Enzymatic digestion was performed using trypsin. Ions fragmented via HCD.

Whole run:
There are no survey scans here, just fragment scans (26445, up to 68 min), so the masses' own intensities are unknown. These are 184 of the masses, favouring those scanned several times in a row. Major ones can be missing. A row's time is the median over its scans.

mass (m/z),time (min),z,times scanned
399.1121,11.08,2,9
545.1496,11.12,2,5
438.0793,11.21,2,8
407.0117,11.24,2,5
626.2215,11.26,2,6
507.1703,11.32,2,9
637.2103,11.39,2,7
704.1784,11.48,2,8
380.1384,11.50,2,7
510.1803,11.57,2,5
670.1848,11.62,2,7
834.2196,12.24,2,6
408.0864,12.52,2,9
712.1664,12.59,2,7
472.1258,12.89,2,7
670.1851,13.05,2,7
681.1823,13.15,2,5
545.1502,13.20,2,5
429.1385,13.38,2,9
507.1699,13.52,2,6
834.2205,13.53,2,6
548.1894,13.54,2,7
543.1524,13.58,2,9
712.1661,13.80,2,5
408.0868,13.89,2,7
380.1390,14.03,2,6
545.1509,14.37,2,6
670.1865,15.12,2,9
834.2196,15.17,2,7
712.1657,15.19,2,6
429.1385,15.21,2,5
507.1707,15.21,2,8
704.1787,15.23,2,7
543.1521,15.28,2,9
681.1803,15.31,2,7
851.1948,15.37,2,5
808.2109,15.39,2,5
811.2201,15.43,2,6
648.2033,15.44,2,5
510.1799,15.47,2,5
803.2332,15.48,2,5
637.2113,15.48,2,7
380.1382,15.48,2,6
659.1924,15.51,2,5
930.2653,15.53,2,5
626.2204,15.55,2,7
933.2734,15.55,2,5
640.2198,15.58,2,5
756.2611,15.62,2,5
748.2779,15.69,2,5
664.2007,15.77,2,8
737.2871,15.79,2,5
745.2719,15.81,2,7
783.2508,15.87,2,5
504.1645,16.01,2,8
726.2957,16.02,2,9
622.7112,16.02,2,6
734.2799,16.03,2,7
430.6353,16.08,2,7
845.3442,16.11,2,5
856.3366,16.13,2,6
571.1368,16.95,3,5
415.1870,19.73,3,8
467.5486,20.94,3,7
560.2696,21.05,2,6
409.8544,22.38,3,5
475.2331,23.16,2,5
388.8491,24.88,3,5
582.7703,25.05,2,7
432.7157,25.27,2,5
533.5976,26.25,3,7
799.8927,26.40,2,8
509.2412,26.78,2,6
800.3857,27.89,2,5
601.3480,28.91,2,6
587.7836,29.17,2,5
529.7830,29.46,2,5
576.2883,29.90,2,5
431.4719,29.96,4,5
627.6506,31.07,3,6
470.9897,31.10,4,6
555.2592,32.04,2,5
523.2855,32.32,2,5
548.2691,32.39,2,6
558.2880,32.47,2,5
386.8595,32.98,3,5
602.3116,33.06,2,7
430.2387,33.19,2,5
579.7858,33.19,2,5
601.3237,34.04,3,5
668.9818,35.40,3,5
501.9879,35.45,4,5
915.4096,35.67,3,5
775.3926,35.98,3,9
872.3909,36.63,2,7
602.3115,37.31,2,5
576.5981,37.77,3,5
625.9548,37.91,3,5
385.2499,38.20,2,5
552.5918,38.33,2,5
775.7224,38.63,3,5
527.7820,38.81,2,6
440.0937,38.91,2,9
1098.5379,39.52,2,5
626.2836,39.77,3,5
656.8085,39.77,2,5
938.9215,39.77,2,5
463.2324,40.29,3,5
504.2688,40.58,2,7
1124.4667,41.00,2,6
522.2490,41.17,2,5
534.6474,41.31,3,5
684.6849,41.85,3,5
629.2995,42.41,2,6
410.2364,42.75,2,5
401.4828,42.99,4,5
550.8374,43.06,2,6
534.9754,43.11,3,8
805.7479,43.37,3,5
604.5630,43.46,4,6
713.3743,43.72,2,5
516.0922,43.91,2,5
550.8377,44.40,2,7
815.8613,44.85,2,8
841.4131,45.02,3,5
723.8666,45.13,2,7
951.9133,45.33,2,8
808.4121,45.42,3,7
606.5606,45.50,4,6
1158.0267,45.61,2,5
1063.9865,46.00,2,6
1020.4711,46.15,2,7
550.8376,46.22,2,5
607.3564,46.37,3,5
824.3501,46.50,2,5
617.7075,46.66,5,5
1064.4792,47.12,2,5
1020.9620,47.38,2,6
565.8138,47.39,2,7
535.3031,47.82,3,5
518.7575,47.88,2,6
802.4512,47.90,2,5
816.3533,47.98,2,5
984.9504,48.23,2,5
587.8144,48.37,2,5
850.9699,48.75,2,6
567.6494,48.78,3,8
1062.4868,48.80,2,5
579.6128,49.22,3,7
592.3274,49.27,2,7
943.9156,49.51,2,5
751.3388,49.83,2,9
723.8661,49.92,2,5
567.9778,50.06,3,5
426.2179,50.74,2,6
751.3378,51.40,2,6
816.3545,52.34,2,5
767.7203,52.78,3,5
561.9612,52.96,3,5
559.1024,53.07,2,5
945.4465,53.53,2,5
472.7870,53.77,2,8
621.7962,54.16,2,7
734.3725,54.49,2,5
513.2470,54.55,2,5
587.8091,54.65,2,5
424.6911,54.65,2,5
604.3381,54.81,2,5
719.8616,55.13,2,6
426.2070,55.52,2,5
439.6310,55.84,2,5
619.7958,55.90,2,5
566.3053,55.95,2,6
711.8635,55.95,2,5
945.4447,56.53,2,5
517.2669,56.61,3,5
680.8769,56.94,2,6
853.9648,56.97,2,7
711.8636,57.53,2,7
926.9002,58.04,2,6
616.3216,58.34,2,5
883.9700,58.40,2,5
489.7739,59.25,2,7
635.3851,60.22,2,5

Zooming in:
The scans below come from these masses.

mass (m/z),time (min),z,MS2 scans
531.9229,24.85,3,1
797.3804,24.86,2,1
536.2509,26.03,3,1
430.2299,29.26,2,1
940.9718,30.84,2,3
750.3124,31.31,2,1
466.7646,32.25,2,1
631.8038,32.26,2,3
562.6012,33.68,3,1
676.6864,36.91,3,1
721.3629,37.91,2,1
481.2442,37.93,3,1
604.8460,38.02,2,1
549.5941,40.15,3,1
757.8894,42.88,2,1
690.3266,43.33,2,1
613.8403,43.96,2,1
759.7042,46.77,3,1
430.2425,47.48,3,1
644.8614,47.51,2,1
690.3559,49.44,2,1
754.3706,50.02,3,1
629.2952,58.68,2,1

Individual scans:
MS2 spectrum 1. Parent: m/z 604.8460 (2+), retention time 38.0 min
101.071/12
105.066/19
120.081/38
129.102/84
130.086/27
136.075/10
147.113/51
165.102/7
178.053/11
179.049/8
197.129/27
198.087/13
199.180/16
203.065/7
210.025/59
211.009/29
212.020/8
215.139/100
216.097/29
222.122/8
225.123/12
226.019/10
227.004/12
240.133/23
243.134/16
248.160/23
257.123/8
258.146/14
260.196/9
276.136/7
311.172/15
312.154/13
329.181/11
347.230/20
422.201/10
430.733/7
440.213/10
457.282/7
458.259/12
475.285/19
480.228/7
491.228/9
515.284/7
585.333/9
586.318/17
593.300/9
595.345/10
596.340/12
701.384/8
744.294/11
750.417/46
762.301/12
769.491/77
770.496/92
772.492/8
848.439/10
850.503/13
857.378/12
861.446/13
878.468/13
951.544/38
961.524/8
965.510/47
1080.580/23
Proposed sequence: KETGVVSFITK
How sure: firm
Other contenders: none close
Ions assigned: {"immonium F": 120.081, "y_1-H2O": 129.102, "y_1-NH3": 130.086, "y_1": 147.113, "b_2-H2O": 240.133, "y_2": 248.160, "b_2": 258.146, "b_5": 515.284, "y_5": 595.345, "prec-NH3++": 596.340, "b_7": 701.384, "b_8": 848.439, "y_8": 850.503, "y_9": 951.544, "b_9": 961.524, "y_10": 1080.580}

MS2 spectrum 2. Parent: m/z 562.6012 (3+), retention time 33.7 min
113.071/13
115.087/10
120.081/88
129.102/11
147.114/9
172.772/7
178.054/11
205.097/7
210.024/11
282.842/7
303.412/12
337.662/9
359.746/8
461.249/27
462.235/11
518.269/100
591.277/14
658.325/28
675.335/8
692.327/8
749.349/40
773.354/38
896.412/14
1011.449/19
Proposed sequence: KGEFETGFDRGGQ[Deamidated]TR
How sure: fair
Other contenders: KGEFETGFDRGGQTR via the M+1 peak (speculative)
Deamidation and a 13C precursor both add about 1 Da.
Ions assigned, taking the likeliest candidate: {"immonium F": 120.081, "int GF": 205.097, "b_6-H2O++": 337.662, "b_4": 462.235, "b_5": 591.277, "y_6-NH3": 658.325, "b_6": 692.327, "b_7": 749.349, "y_7-NH3": 773.354, "b_8": 896.412, "b_9": 1011.449}

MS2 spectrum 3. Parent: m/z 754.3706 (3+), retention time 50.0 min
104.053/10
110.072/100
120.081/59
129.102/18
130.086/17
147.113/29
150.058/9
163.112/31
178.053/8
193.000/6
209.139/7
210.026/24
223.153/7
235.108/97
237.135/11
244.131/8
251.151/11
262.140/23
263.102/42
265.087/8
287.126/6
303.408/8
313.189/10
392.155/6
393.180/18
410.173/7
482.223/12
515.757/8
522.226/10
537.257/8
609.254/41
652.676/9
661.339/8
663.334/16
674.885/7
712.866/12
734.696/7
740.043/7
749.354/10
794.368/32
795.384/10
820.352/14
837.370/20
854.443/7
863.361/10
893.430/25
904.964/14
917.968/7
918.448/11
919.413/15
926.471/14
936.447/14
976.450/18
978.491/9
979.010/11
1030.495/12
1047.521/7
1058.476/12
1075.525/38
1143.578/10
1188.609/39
Proposed sequence: DFFTNHTLVLHVAR[Deamidated]SEMDK
How sure: good
Other contenders: none close
Ions assigned: {"immonium M": 104.053, "immonium H": 110.072, "immonium F": 120.081, "y_1-H2O": 129.102, "y_1-NH3": 130.086, "y_1": 147.113, "int HV-CO": 209.139, "a_2": 235.108, "int HV": 237.135, "y_2-H2O": 244.131, "int LH": 251.151, "y_2": 262.140, "b_2": 263.102, "b_3-H2O": 392.155, "y_3": 393.180, "b_3": 410.173, "y_4": 522.226, "y_9++": 537.257, "y_5": 609.254, "b_11++": 663.334, "b_12++": 712.866, "y_7-NH3": 820.352, "y_7": 837.370, "b_7": 863.361, "y_16-NH3++": 917.968, "y_8-H2O": 918.448, "y_8-NH3": 919.413, "y_16++": 926.471, "y_8": 936.447, "b_8": 976.450, "a_9": 1047.521, "b_9": 1075.525, "b_10": 1188.609}

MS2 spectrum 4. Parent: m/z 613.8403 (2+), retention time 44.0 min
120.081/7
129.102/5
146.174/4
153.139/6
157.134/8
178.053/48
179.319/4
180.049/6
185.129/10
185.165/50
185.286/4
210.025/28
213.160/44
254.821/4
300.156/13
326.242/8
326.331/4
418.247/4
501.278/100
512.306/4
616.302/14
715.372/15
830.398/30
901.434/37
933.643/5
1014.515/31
Proposed sequence: LVIADVDPATGR
How sure: firm
Other contenders: none close
Ions assigned: {"int IA-CO": 157.134, "int IA": 185.129, "a_2": 185.165, "b_2": 213.160, "int IAD": 300.156, "b_3": 326.242, "y_5": 501.278, "b_5": 512.306, "y_6": 616.302, "y_7": 715.372, "y_8": 830.398, "y_9": 901.434, "y_10": 1014.515}

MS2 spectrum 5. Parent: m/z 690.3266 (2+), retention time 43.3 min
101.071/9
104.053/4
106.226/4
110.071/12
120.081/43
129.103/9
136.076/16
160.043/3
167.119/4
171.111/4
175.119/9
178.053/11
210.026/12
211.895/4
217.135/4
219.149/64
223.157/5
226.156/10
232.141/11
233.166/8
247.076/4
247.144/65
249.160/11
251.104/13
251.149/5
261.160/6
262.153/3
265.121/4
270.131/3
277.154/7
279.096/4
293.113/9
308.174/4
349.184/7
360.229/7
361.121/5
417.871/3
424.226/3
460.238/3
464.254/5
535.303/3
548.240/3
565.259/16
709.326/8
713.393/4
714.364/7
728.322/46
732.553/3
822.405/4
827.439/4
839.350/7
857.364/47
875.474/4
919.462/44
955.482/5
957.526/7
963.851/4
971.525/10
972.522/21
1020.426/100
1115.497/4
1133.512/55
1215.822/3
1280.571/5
Proposed sequence: VFIYEYSESSR
How sure: firm
Other contenders: none close
Ions assigned: {"immonium F": 120.081, "immonium Y": 136.076, "y_1": 175.119, "a_2": 219.149, "int FI-CO": 233.166, "b_2": 247.144, "int IY-CO": 249.160, "int YS": 251.104, "int FI": 261.160, "y_2": 262.153, "int YE-CO": 265.121, "int IY": 277.154, "int YE": 293.113, "y_3": 349.184, "b_3": 360.229, "int FIY": 424.226, "y_5": 565.259, "y_6": 728.322, "y_7-H2O": 839.350, "y_7": 857.364, "y_8": 1020.426, "y_9-H2O": 1115.497, "y_9": 1133.512, "y_10": 1280.571}

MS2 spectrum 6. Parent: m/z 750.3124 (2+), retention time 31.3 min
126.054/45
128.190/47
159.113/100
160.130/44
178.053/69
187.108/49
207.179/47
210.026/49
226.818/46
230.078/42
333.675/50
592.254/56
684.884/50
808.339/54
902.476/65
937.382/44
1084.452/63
Proposed sequence: SVDNFESENDSEK
How sure: good
Other contenders: none close
Ions assigned: {"a_2": 159.113, "b_2": 187.108, "y_7": 808.339, "y_8": 937.382, "y_9": 1084.452}

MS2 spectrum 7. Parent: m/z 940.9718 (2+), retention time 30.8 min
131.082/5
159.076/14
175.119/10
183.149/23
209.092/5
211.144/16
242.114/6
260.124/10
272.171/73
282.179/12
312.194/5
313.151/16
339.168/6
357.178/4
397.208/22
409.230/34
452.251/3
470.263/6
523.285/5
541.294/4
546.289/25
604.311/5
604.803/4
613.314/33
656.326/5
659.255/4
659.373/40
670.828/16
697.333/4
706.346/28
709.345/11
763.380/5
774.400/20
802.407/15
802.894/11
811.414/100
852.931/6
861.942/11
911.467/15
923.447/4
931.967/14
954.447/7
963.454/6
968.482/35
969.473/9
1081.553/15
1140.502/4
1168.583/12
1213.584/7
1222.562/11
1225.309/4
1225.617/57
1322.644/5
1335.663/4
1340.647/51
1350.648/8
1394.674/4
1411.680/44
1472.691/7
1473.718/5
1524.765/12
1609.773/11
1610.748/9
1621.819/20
Proposed sequence: unknown

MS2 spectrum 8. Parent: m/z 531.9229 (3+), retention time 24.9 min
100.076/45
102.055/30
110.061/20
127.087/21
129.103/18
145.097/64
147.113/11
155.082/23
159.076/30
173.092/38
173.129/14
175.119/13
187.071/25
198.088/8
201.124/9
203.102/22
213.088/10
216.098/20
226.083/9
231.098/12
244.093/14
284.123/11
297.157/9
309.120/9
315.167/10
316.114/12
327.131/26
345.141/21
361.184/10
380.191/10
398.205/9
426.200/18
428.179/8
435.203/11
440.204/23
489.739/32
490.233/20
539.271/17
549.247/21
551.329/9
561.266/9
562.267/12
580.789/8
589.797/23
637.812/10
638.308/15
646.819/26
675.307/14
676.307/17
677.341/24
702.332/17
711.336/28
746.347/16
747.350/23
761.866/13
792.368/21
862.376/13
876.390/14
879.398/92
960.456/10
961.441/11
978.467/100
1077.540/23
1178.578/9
Proposed sequence: ATENTVVSDKNC[Carbamidomethyl]QK
How sure: firm
Other contenders: none close
Ions assigned: {"immonium E": 102.055, "y_1-H2O": 129.103, "a_2": 145.097, "y_1": 147.113, "b_2-H2O": 155.082, "b_2": 173.092, "int TV-CO": 173.129, "int NT-H2O": 198.088, "int TV": 201.124, "int TE-CO": 203.102, "int TE-H2O": 213.088, "int NT": 216.098, "int EN-H2O": 226.083, "int TE": 231.098, "int EN": 244.093, "b_3-H2O": 284.123, "int NTV-H2O": 297.157, "int NTV": 315.167, "int TEN-H2O": 327.131, "int TEN": 345.141, "y_3": 435.203, "y_7++": 440.204, "y_8++": 489.739, "y_9++": 539.271, "y_4": 549.247, "y_10-H2O++": 580.789, "y_10++": 589.797, "y_11-H2O++": 637.812, "y_11-NH3++": 638.308, "y_11++": 646.819, "y_5": 677.341, "y_12-H2O++": 702.332, "y_12++": 711.336, "y_13++": 761.866, "y_6": 792.368, "y_7-NH3": 862.376, "y_7": 879.398, "y_8-H2O": 960.456, "y_8-NH3": 961.441, "y_8": 978.467, "y_9": 1077.540, "y_10": 1178.578}

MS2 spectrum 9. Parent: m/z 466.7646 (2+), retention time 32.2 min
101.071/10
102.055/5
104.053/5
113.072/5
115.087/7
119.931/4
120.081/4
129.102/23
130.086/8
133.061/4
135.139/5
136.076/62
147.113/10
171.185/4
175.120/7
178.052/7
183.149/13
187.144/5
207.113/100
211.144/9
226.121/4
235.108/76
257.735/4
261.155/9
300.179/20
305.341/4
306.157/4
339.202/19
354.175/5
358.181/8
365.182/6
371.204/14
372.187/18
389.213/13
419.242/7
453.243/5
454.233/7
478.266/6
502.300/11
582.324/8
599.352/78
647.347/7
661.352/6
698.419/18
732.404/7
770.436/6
Proposed sequence: AYVPIQNK
How sure: firm
Other contenders: none close
Ions assigned: {"immonium Q": 101.071, "y_1-H2O": 129.102, "y_1-NH3": 130.086, "immonium Y": 136.076, "y_1": 147.113, "int PI-CO": 183.149, "a_2": 207.113, "int PI": 211.144, "b_2": 235.108, "y_2": 261.155, "y_5++": 300.179, "int PIQ": 339.202, "y_3-H2O": 371.204, "y_3-NH3": 372.187, "y_3": 389.213, "int PIQN": 453.243, "y_4": 502.300, "y_5-NH3": 582.324, "y_5": 599.352, "y_6": 698.419}

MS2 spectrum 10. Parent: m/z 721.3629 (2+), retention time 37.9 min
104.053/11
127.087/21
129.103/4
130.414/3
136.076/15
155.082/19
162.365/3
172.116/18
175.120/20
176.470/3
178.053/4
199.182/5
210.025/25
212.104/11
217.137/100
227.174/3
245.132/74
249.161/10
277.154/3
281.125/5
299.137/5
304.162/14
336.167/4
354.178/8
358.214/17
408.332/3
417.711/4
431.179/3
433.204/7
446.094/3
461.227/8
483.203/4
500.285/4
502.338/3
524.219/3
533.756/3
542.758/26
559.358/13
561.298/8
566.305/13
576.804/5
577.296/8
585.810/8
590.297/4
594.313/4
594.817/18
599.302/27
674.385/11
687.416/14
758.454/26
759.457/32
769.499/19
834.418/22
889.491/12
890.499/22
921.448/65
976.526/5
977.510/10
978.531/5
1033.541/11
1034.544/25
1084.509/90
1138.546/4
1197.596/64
Proposed sequence: MIIYSC[Carbamidomethyl]LKEER
How sure: firm
Other contenders: none close
Ions assigned: {"immonium M": 104.053, "immonium Y": 136.076, "y_1": 175.120, "int II-CO": 199.182, "a_2": 217.137, "int II": 227.174, "b_2": 245.132, "int IY-CO": 249.161, "int IY": 277.154, "y_2": 304.162, "b_3": 358.214, "y_6++": 417.711, "y_3": 433.204, "y_7++": 461.227, "int IYSC[Carbamidomethyl]": 524.219, "y_8-H2O++": 533.756, "y_8++": 542.758, "y_4": 561.298, "b_5-H2O": 590.297, "y_9++": 599.302, "y_5": 674.385, "y_6": 834.418, "y_7": 921.448, "y_8": 1084.509, "y_9": 1197.596}

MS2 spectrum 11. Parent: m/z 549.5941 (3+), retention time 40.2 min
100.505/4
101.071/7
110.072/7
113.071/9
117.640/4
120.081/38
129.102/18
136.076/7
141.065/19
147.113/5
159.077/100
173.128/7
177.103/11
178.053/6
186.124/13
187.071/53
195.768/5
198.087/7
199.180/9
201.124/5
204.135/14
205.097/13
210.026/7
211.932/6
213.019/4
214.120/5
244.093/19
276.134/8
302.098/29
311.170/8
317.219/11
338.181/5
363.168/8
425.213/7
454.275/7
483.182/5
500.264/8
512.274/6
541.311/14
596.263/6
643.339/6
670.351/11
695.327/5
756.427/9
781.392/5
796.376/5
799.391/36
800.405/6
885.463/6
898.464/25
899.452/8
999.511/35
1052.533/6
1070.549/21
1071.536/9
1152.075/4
Proposed sequence: DADAGFATVEESHIGK
How sure: firm
Other contenders: none close
Ions assigned: {"immonium H": 110.072, "immonium F": 120.081, "y_1-H2O": 129.102, "y_1": 147.113, "a_2": 159.077, "int TV-CO": 173.128, "int GF-CO": 177.103, "y_2-H2O": 186.124, "b_2": 187.071, "int TV": 201.124, "y_2": 204.135, "int GF": 205.097, "int DAG": 244.093, "int AGF": 276.134, "b_3": 302.098, "y_3": 317.219, "int SHI": 338.181, "y_4": 454.275, "int EESH": 483.182, "y_9++": 500.264, "y_5": 541.311, "y_6": 670.351, "y_7": 799.391, "y_8": 898.464, "y_9": 999.511, "y_10-H2O": 1052.533, "y_10": 1070.549}

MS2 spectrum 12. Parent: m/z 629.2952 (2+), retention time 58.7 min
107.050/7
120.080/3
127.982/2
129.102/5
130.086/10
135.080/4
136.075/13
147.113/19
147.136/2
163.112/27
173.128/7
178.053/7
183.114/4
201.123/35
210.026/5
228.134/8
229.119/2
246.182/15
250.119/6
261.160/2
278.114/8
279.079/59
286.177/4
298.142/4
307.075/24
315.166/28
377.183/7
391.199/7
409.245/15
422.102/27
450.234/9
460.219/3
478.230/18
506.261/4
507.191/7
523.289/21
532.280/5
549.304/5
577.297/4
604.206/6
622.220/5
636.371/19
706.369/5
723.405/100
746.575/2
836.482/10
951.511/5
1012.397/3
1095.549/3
Proposed sequence: C[Pyro-carbamidomethyl]YDISLNYVK
How sure: fair
Other contenders: none close
Ions assigned: {"y_1-H2O": 129.102, "y_1-NH3": 130.086, "immonium Y": 136.075, "y_1": 147.113, "int IS-CO": 173.128, "int IS-H2O": 183.114, "int IS": 201.123, "int LN": 228.134, "int DI": 229.119, "y_2": 246.182, "int NY-CO": 250.119, "int NY": 278.114, "a_2": 279.079, "b_2": 307.075, "int SLN": 315.166, "int NYV": 377.183, "int LNY": 391.199, "y_3": 409.245, "b_3": 422.102, "int SLNY": 478.230, "y_4-NH3": 506.261, "y_4": 523.289, "b_5-H2O": 604.206, "b_5": 622.220, "y_5": 636.371, "y_6": 723.405, "y_7": 836.482, "y_8": 951.511}

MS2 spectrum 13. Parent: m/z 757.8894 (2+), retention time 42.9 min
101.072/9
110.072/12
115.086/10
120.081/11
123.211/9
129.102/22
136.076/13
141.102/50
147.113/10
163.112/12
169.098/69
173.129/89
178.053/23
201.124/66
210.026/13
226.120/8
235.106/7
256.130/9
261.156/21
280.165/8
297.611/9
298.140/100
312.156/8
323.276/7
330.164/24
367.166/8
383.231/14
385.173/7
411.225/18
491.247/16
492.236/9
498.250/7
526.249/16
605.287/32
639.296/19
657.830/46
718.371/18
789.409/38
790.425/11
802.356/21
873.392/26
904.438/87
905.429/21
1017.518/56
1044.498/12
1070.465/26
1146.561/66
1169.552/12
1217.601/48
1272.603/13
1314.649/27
Proposed sequence: LSPAEIDALNTENK
How sure: firm
Other contenders: none close
Ions assigned: {"y_1-H2O": 129.102, "int PA-CO": 141.102, "y_1": 147.113, "int PA": 169.098, "a_2": 173.129, "b_2": 201.124, "int SPA": 256.130, "y_2": 261.156, "b_3-H2O": 280.165, "int PAE": 298.140, "int SPAE": 385.173, "int PAEI": 411.225, "y_4": 491.247, "b_5": 498.250, "int PAEID": 526.249, "y_5": 605.287, "y_12++": 657.830, "y_6": 718.371, "y_7": 789.409, "y_8": 904.438, "y_9": 1017.518, "y_10": 1146.561, "y_11": 1217.601, "y_12": 1314.649}

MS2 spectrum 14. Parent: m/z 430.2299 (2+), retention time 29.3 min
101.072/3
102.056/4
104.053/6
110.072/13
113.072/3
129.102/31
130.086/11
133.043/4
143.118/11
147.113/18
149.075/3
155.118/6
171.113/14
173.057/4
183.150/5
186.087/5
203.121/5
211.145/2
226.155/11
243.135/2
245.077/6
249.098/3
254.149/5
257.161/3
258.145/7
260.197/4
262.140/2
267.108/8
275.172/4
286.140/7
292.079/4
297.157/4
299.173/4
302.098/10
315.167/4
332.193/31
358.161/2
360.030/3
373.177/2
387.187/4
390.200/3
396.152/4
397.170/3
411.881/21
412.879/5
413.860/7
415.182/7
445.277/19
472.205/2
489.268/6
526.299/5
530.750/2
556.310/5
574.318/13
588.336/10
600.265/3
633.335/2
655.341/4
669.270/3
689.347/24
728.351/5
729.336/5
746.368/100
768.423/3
Proposed sequence: LGDEIGQK
How sure: firm
Other contenders: none close
Ions assigned: {"immonium Q": 101.072, "immonium E": 102.056, "y_1-H2O": 129.102, "y_1-NH3": 130.086, "a_2": 143.118, "y_1": 147.113, "b_2": 171.113, "int GD": 173.057, "int GQ": 186.087, "int EI": 243.135, "int DE": 245.077, "y_2-H2O": 257.161, "a_3": 258.145, "y_2": 275.172, "b_3": 286.140, "int IGQ": 299.173, "int GDE": 302.098, "y_3-NH3": 315.167, "y_3": 332.193, "int DEI": 358.161, "a_4": 387.187, "b_4-H2O": 397.170, "b_4": 415.182, "y_4": 445.277, "y_5-H2O": 556.310, "y_5": 574.318, "y_6": 689.347, "y_7-H2O": 728.351, "y_7-NH3": 729.336, "y_7": 746.368}

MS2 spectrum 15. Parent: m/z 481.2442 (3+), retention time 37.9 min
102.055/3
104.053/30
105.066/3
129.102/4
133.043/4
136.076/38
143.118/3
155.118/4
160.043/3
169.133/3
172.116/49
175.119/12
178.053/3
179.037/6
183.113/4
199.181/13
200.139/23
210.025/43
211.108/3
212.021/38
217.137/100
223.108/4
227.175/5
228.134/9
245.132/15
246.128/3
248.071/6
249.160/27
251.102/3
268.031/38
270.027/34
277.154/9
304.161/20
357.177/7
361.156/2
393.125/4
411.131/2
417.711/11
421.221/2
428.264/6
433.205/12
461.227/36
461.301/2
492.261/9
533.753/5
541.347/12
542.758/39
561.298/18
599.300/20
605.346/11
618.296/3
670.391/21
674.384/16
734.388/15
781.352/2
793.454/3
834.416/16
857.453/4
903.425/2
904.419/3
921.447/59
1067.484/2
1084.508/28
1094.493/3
The same neutral mass as scan 10, in a different charge state and at about the same time. Shared peaks include that scan's y_5, y_6, y_6++, y_7, y_7++, y_8, y_8++ and y_9++.
Proposed sequence: MIIYSC[Carbamidomethyl]LKEER
How sure: firm
Other contenders: none close
Ions assigned: {"immonium E": 102.055, "immonium M": 104.053, "immonium C(cam)": 133.043, "immonium Y": 136.076, "y_1": 175.119, "int II-CO": 199.181, "a_2": 217.137, "int YS-CO": 223.108, "int II": 227.175, "b_2": 245.132, "int SC[Carbamidomethyl]": 248.071, "int IY-CO": 249.160, "int YS": 251.102, "int IY": 277.154, "y_2": 304.161, "int SC[Carbamidomethyl]L": 361.156, "int YSC[Carbamidomethyl]-H2O": 393.125, "int YSC[Carbamidomethyl]": 411.131, "y_6++": 417.711, "y_3": 433.205, "y_7++": 461.227, "y_8-H2O++": 533.753, "y_8++": 542.758, "y_4": 561.298, "y_9++": 599.300, "y_5": 674.384, "y_6": 834.416, "y_7-NH3": 904.419, "y_7": 921.447, "y_8-NH3": 1067.484, "y_8": 1084.508}

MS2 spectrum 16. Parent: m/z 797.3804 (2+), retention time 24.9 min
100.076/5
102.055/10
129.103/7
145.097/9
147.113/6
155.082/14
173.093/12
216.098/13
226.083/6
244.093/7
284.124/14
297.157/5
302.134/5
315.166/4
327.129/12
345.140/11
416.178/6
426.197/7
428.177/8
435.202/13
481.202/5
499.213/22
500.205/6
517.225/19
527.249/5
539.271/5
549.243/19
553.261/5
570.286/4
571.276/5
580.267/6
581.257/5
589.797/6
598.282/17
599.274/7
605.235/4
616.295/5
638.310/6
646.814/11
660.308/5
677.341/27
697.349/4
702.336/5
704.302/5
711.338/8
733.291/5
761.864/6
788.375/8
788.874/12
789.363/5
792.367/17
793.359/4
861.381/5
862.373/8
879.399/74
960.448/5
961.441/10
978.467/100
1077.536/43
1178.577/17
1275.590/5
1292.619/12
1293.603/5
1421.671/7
Same neutral mass as scan 8, at another charge and at about the same time. The peaks in common include that scan's y_8, y_9, y_9++, y_10, y_10++, y_11++, y_12++ and y_13++.
Proposed sequence: ATENTVVSDKNC[Carbamidomethyl]QK
How sure: firm
Other contenders: none close
Ions assigned: {"immonium E": 102.055, "y_1-H2O": 129.103, "a_2": 145.097, "y_1": 147.113, "b_2-H2O": 155.082, "b_2": 173.093, "int NT": 216.098, "int EN-H2O": 226.083, "int EN": 244.093, "b_3-H2O": 284.124, "int NTV-H2O": 297.157, "b_3": 302.134, "int NTV": 315.166, "int TEN-H2O": 327.129, "int TEN": 345.140, "b_4": 416.178, "y_3": 435.202, "b_5-H2O": 499.213, "b_5": 517.225, "y_9++": 539.271, "y_4": 549.243, "b_11-H2O++": 571.276, "y_10++": 589.797, "b_6-H2O": 598.282, "b_6": 616.295, "y_11-NH3++": 638.310, "y_11++": 646.814, "y_5": 677.341, "b_7-H2O": 697.349, "y_12-H2O++": 702.336, "y_12++": 711.338, "y_13++": 761.864, "prec-H2O++": 788.375, "prec-NH3++": 788.874, "y_6": 792.367, "y_7-H2O": 861.381, "y_7-NH3": 862.373, "y_7": 879.399, "y_8-H2O": 960.448, "y_8-NH3": 961.441, "y_8": 978.467, "y_9": 1077.536, "y_10": 1178.577, "y_11-NH3": 1275.590, "y_11": 1292.619, "y_12": 1421.671}

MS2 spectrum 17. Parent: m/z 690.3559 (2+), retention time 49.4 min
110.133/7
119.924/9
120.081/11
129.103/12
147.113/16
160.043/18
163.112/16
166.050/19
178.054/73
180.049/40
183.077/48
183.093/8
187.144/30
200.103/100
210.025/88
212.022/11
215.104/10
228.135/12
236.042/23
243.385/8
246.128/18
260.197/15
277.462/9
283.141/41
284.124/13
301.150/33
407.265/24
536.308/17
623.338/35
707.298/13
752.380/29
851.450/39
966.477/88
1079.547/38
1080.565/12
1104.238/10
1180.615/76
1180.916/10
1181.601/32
Proposed sequence: AQTIDVESEFLK
How sure: firm
Other contenders: none close
Ions assigned: {"immonium F": 120.081, "y_1-H2O": 129.103, "y_1": 147.113, "b_2-NH3": 183.077, "b_2": 200.103, "int DV": 215.104, "y_2": 260.197, "b_3-H2O": 283.141, "b_3-NH3": 284.124, "b_3": 301.150, "y_3": 407.265, "y_4": 536.308, "y_5": 623.338, "y_6": 752.380, "y_7": 851.450, "y_8": 966.477, "y_10": 1180.615}

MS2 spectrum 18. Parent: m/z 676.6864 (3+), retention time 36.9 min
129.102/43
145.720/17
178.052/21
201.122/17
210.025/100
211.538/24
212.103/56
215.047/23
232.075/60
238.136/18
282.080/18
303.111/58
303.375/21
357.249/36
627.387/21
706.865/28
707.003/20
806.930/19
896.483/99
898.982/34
Proposed sequence: AC[Carbamidomethyl]ALTVAETSKPGDAQAPLK
How sure: good
Other contenders: none close
Ions assigned: {"y_1-H2O": 129.102, "int TV": 201.122, "b_2": 232.075, "b_3": 303.111, "y_3": 357.249, "y_6": 627.387, "y_14++": 706.865, "y_16++": 806.930, "y_9": 896.483, "y_18++": 898.982}

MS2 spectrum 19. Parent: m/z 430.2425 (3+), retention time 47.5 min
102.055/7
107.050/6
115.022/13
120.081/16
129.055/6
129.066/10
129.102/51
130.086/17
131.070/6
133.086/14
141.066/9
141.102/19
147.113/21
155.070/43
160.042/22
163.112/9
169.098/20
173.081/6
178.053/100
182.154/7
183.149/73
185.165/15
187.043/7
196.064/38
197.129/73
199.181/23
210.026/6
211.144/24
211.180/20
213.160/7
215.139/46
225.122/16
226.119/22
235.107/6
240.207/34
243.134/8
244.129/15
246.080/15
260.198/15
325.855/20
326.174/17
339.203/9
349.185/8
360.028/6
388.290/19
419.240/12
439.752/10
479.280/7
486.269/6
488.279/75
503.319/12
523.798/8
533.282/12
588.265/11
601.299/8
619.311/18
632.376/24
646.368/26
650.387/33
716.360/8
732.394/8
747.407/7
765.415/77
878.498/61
Proposed sequence: ELAPLDFDKLK
How sure: firm
Other contenders: none close
Ions assigned: {"a_1": 102.055, "immonium F": 120.081, "y_1-H2O": 129.102, "y_1-NH3": 130.086, "y_1": 147.113, "a_2": 215.139, "b_2-H2O": 225.122, "b_2": 243.134, "y_2": 260.198, "y_8+++": 325.855, "y_3": 388.290, "y_7++": 439.752, "y_8++": 488.279, "y_4": 503.319, "y_9++": 523.798, "int PLDFD": 588.265, "y_5-H2O": 632.376, "y_5": 650.387, "int PLDFDK": 716.360, "y_6-H2O": 747.407, "y_6": 765.415, "y_7": 878.498}

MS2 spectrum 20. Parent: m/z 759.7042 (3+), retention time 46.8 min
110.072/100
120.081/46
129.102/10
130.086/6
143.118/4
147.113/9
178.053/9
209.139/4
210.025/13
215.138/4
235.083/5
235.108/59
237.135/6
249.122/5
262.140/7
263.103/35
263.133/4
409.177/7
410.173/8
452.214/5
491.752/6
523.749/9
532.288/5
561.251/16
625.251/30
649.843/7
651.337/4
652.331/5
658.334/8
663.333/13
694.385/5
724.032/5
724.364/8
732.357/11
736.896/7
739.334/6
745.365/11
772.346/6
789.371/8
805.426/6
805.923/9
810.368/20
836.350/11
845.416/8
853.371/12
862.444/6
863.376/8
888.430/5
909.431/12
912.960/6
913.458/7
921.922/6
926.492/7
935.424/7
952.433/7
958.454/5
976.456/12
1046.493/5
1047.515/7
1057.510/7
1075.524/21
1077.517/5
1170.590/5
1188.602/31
Compared with scan 3, the neutral mass is about 16.00 Da heavier. Shared peaks include that scan's b_3, b_7, b_8, b_9, b_10, b_11++, y_1 and y_2. Shifted by that mass: scan 3's y_3 to 409.177, y_7 to 853.371, y_8 to 952.433.
Proposed sequence: DFFTNHTLVLHVAR[Deamidated]SEM[Oxidation]DK
How sure: good
Other contenders: none close
Ions assigned: {"immonium H": 110.072, "immonium F": 120.081, "y_1-H2O": 129.102, "y_1-NH3": 130.086, "y_1": 147.113, "int HV-CO": 209.139, "int TL": 215.138, "a_2": 235.108, "int HV": 237.135, "int FT": 249.122, "y_2": 262.140, "b_2": 263.103, "y_3": 409.177, "b_3": 410.173, "y_5-CH4SO": 561.251, "b_5": 625.251, "y_11++": 651.337, "b_11++": 663.333, "y_7-CH4SO": 789.371, "y_7-NH3": 836.350, "y_7": 853.371, "b_7": 863.376, "y_8-NH3": 935.424, "y_8": 952.433, "b_8-H2O": 958.454, "b_8": 976.456, "b_9-H2O": 1057.510, "b_9": 1075.524, "b_10-H2O": 1170.590, "b_10": 1188.602}

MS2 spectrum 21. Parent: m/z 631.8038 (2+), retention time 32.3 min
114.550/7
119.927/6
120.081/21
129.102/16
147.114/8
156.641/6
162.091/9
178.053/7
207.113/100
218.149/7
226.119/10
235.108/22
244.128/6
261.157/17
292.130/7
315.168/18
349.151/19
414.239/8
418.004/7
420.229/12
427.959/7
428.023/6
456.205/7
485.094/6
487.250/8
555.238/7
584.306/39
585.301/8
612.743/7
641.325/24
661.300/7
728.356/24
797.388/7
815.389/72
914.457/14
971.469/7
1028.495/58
Proposed sequence: SFGGVSSGPPENK
How sure: firm
Other contenders: none close
Ions assigned: {"immonium F": 120.081, "y_1-H2O": 129.102, "y_1": 147.114, "a_2": 207.113, "b_2": 235.108, "y_2-NH3": 244.128, "y_2": 261.157, "b_3": 292.130, "b_4": 349.151, "y_4": 487.250, "y_5": 584.306, "y_6": 641.325, "b_8-H2O": 661.300, "y_7": 728.356, "y_8-H2O": 797.388, "y_8": 815.389, "y_9": 914.457, "y_10": 971.469, "y_11": 1028.495}

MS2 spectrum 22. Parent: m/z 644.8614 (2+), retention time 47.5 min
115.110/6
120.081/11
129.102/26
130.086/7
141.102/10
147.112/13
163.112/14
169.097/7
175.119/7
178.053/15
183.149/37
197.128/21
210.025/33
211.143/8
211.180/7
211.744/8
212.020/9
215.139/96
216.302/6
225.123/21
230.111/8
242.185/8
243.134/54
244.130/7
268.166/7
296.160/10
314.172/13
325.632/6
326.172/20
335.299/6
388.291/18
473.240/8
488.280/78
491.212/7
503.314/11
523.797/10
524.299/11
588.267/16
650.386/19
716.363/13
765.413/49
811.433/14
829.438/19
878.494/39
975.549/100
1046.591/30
Same neutral mass as scan 19, in a different charge state and at about the same time. Shared peaks include scan 19's y_1, y_3, y_4, y_5, y_6, y_7, y_8++ and y_9++.
Proposed sequence: ELAPLDFDKLK
How sure: firm
Other contenders: none close
Ions assigned: {"immonium F": 120.081, "y_1-H2O": 129.102, "y_1-NH3": 130.086, "int AP-CO": 141.102, "y_1": 147.112, "int AP": 169.097, "int PL-CO": 183.149, "int PL": 211.143, "a_2": 215.139, "b_2-H2O": 225.123, "y_2-H2O": 242.185, "b_2": 243.134, "int DK": 244.130, "b_3-H2O": 296.160, "b_3": 314.172, "int PLD": 326.172, "y_3": 388.291, "int PLDF": 473.240, "y_8++": 488.280, "int LDFD": 491.212, "y_4": 503.314, "y_9++": 523.797, "y_9++ isotope": 524.299, "int PLDFD": 588.267, "y_5": 650.386, "int PLDFDK": 716.363, "y_6": 765.413, "y_7": 878.494, "y_8": 975.549, "y_9": 1046.591}

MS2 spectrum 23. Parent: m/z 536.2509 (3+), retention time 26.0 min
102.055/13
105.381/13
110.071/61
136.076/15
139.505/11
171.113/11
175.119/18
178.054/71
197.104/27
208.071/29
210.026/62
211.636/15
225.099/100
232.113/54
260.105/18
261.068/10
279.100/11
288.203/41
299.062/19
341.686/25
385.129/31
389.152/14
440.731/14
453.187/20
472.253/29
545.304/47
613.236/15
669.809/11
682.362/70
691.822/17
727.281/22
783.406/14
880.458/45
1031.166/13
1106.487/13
Proposed sequence: SHC[Carbamidomethyl]VENPTHQEIR
How sure: firm
Other contenders: none close
Ions assigned: {"immonium E": 102.055, "immonium H": 110.071, "y_1": 175.119, "a_2": 197.104, "b_2": 225.099, "int C[Carbamidomethyl]V-CO": 232.113, "int C[Carbamidomethyl]V": 260.105, "y_2": 288.203, "y_5++": 341.686, "b_3": 385.129, "y_7++": 440.731, "y_4": 545.304, "b_5": 613.236, "y_5": 682.362, "y_11++": 691.822, "b_6": 727.281, "y_6": 783.406, "y_7": 880.458}

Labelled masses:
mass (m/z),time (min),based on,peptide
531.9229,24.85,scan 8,ATENTVVSDKNC[Carbamidomethyl]QK
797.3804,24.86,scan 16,ATENTVVSDKNC[Carbamidomethyl]QK
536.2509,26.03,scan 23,SHC[Carbamidomethyl]VENPTHQEIR
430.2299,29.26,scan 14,LGDEIGQK
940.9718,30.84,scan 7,unknown
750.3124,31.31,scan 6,SVDNFESENDSEK
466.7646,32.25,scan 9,AYVPIQNK
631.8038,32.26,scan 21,SFGGVSSGPPENK
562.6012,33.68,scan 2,KGEFETGFDRGGQ[Deamidated]TR (uncertain)
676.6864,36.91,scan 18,AC[Carbamidomethyl]ALTVAETSKPGDAQAPLK
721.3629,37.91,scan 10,MIIYSC[Carbamidomethyl]LKEER
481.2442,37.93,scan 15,MIIYSC[Carbamidomethyl]LKEER
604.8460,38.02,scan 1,KETGVVSFITK
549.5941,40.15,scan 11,DADAGFATVEESHIGK
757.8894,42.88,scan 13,LSPAEIDALNTENK
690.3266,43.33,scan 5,VFIYEYSESSR
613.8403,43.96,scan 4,LVIADVDPATGR
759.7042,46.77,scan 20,DFFTNHTLVLHVAR[Deamidated]SEM[Oxidation]DK
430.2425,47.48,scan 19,ELAPLDFDKLK
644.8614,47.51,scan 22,ELAPLDFDKLK
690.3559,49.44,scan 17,AQTIDVESEFLK
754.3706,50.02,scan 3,DFFTNHTLVLHVAR[Deamidated]SEMDK
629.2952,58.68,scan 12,C[Pyro-carbamidomethyl]YDISLNYVK (uncertain)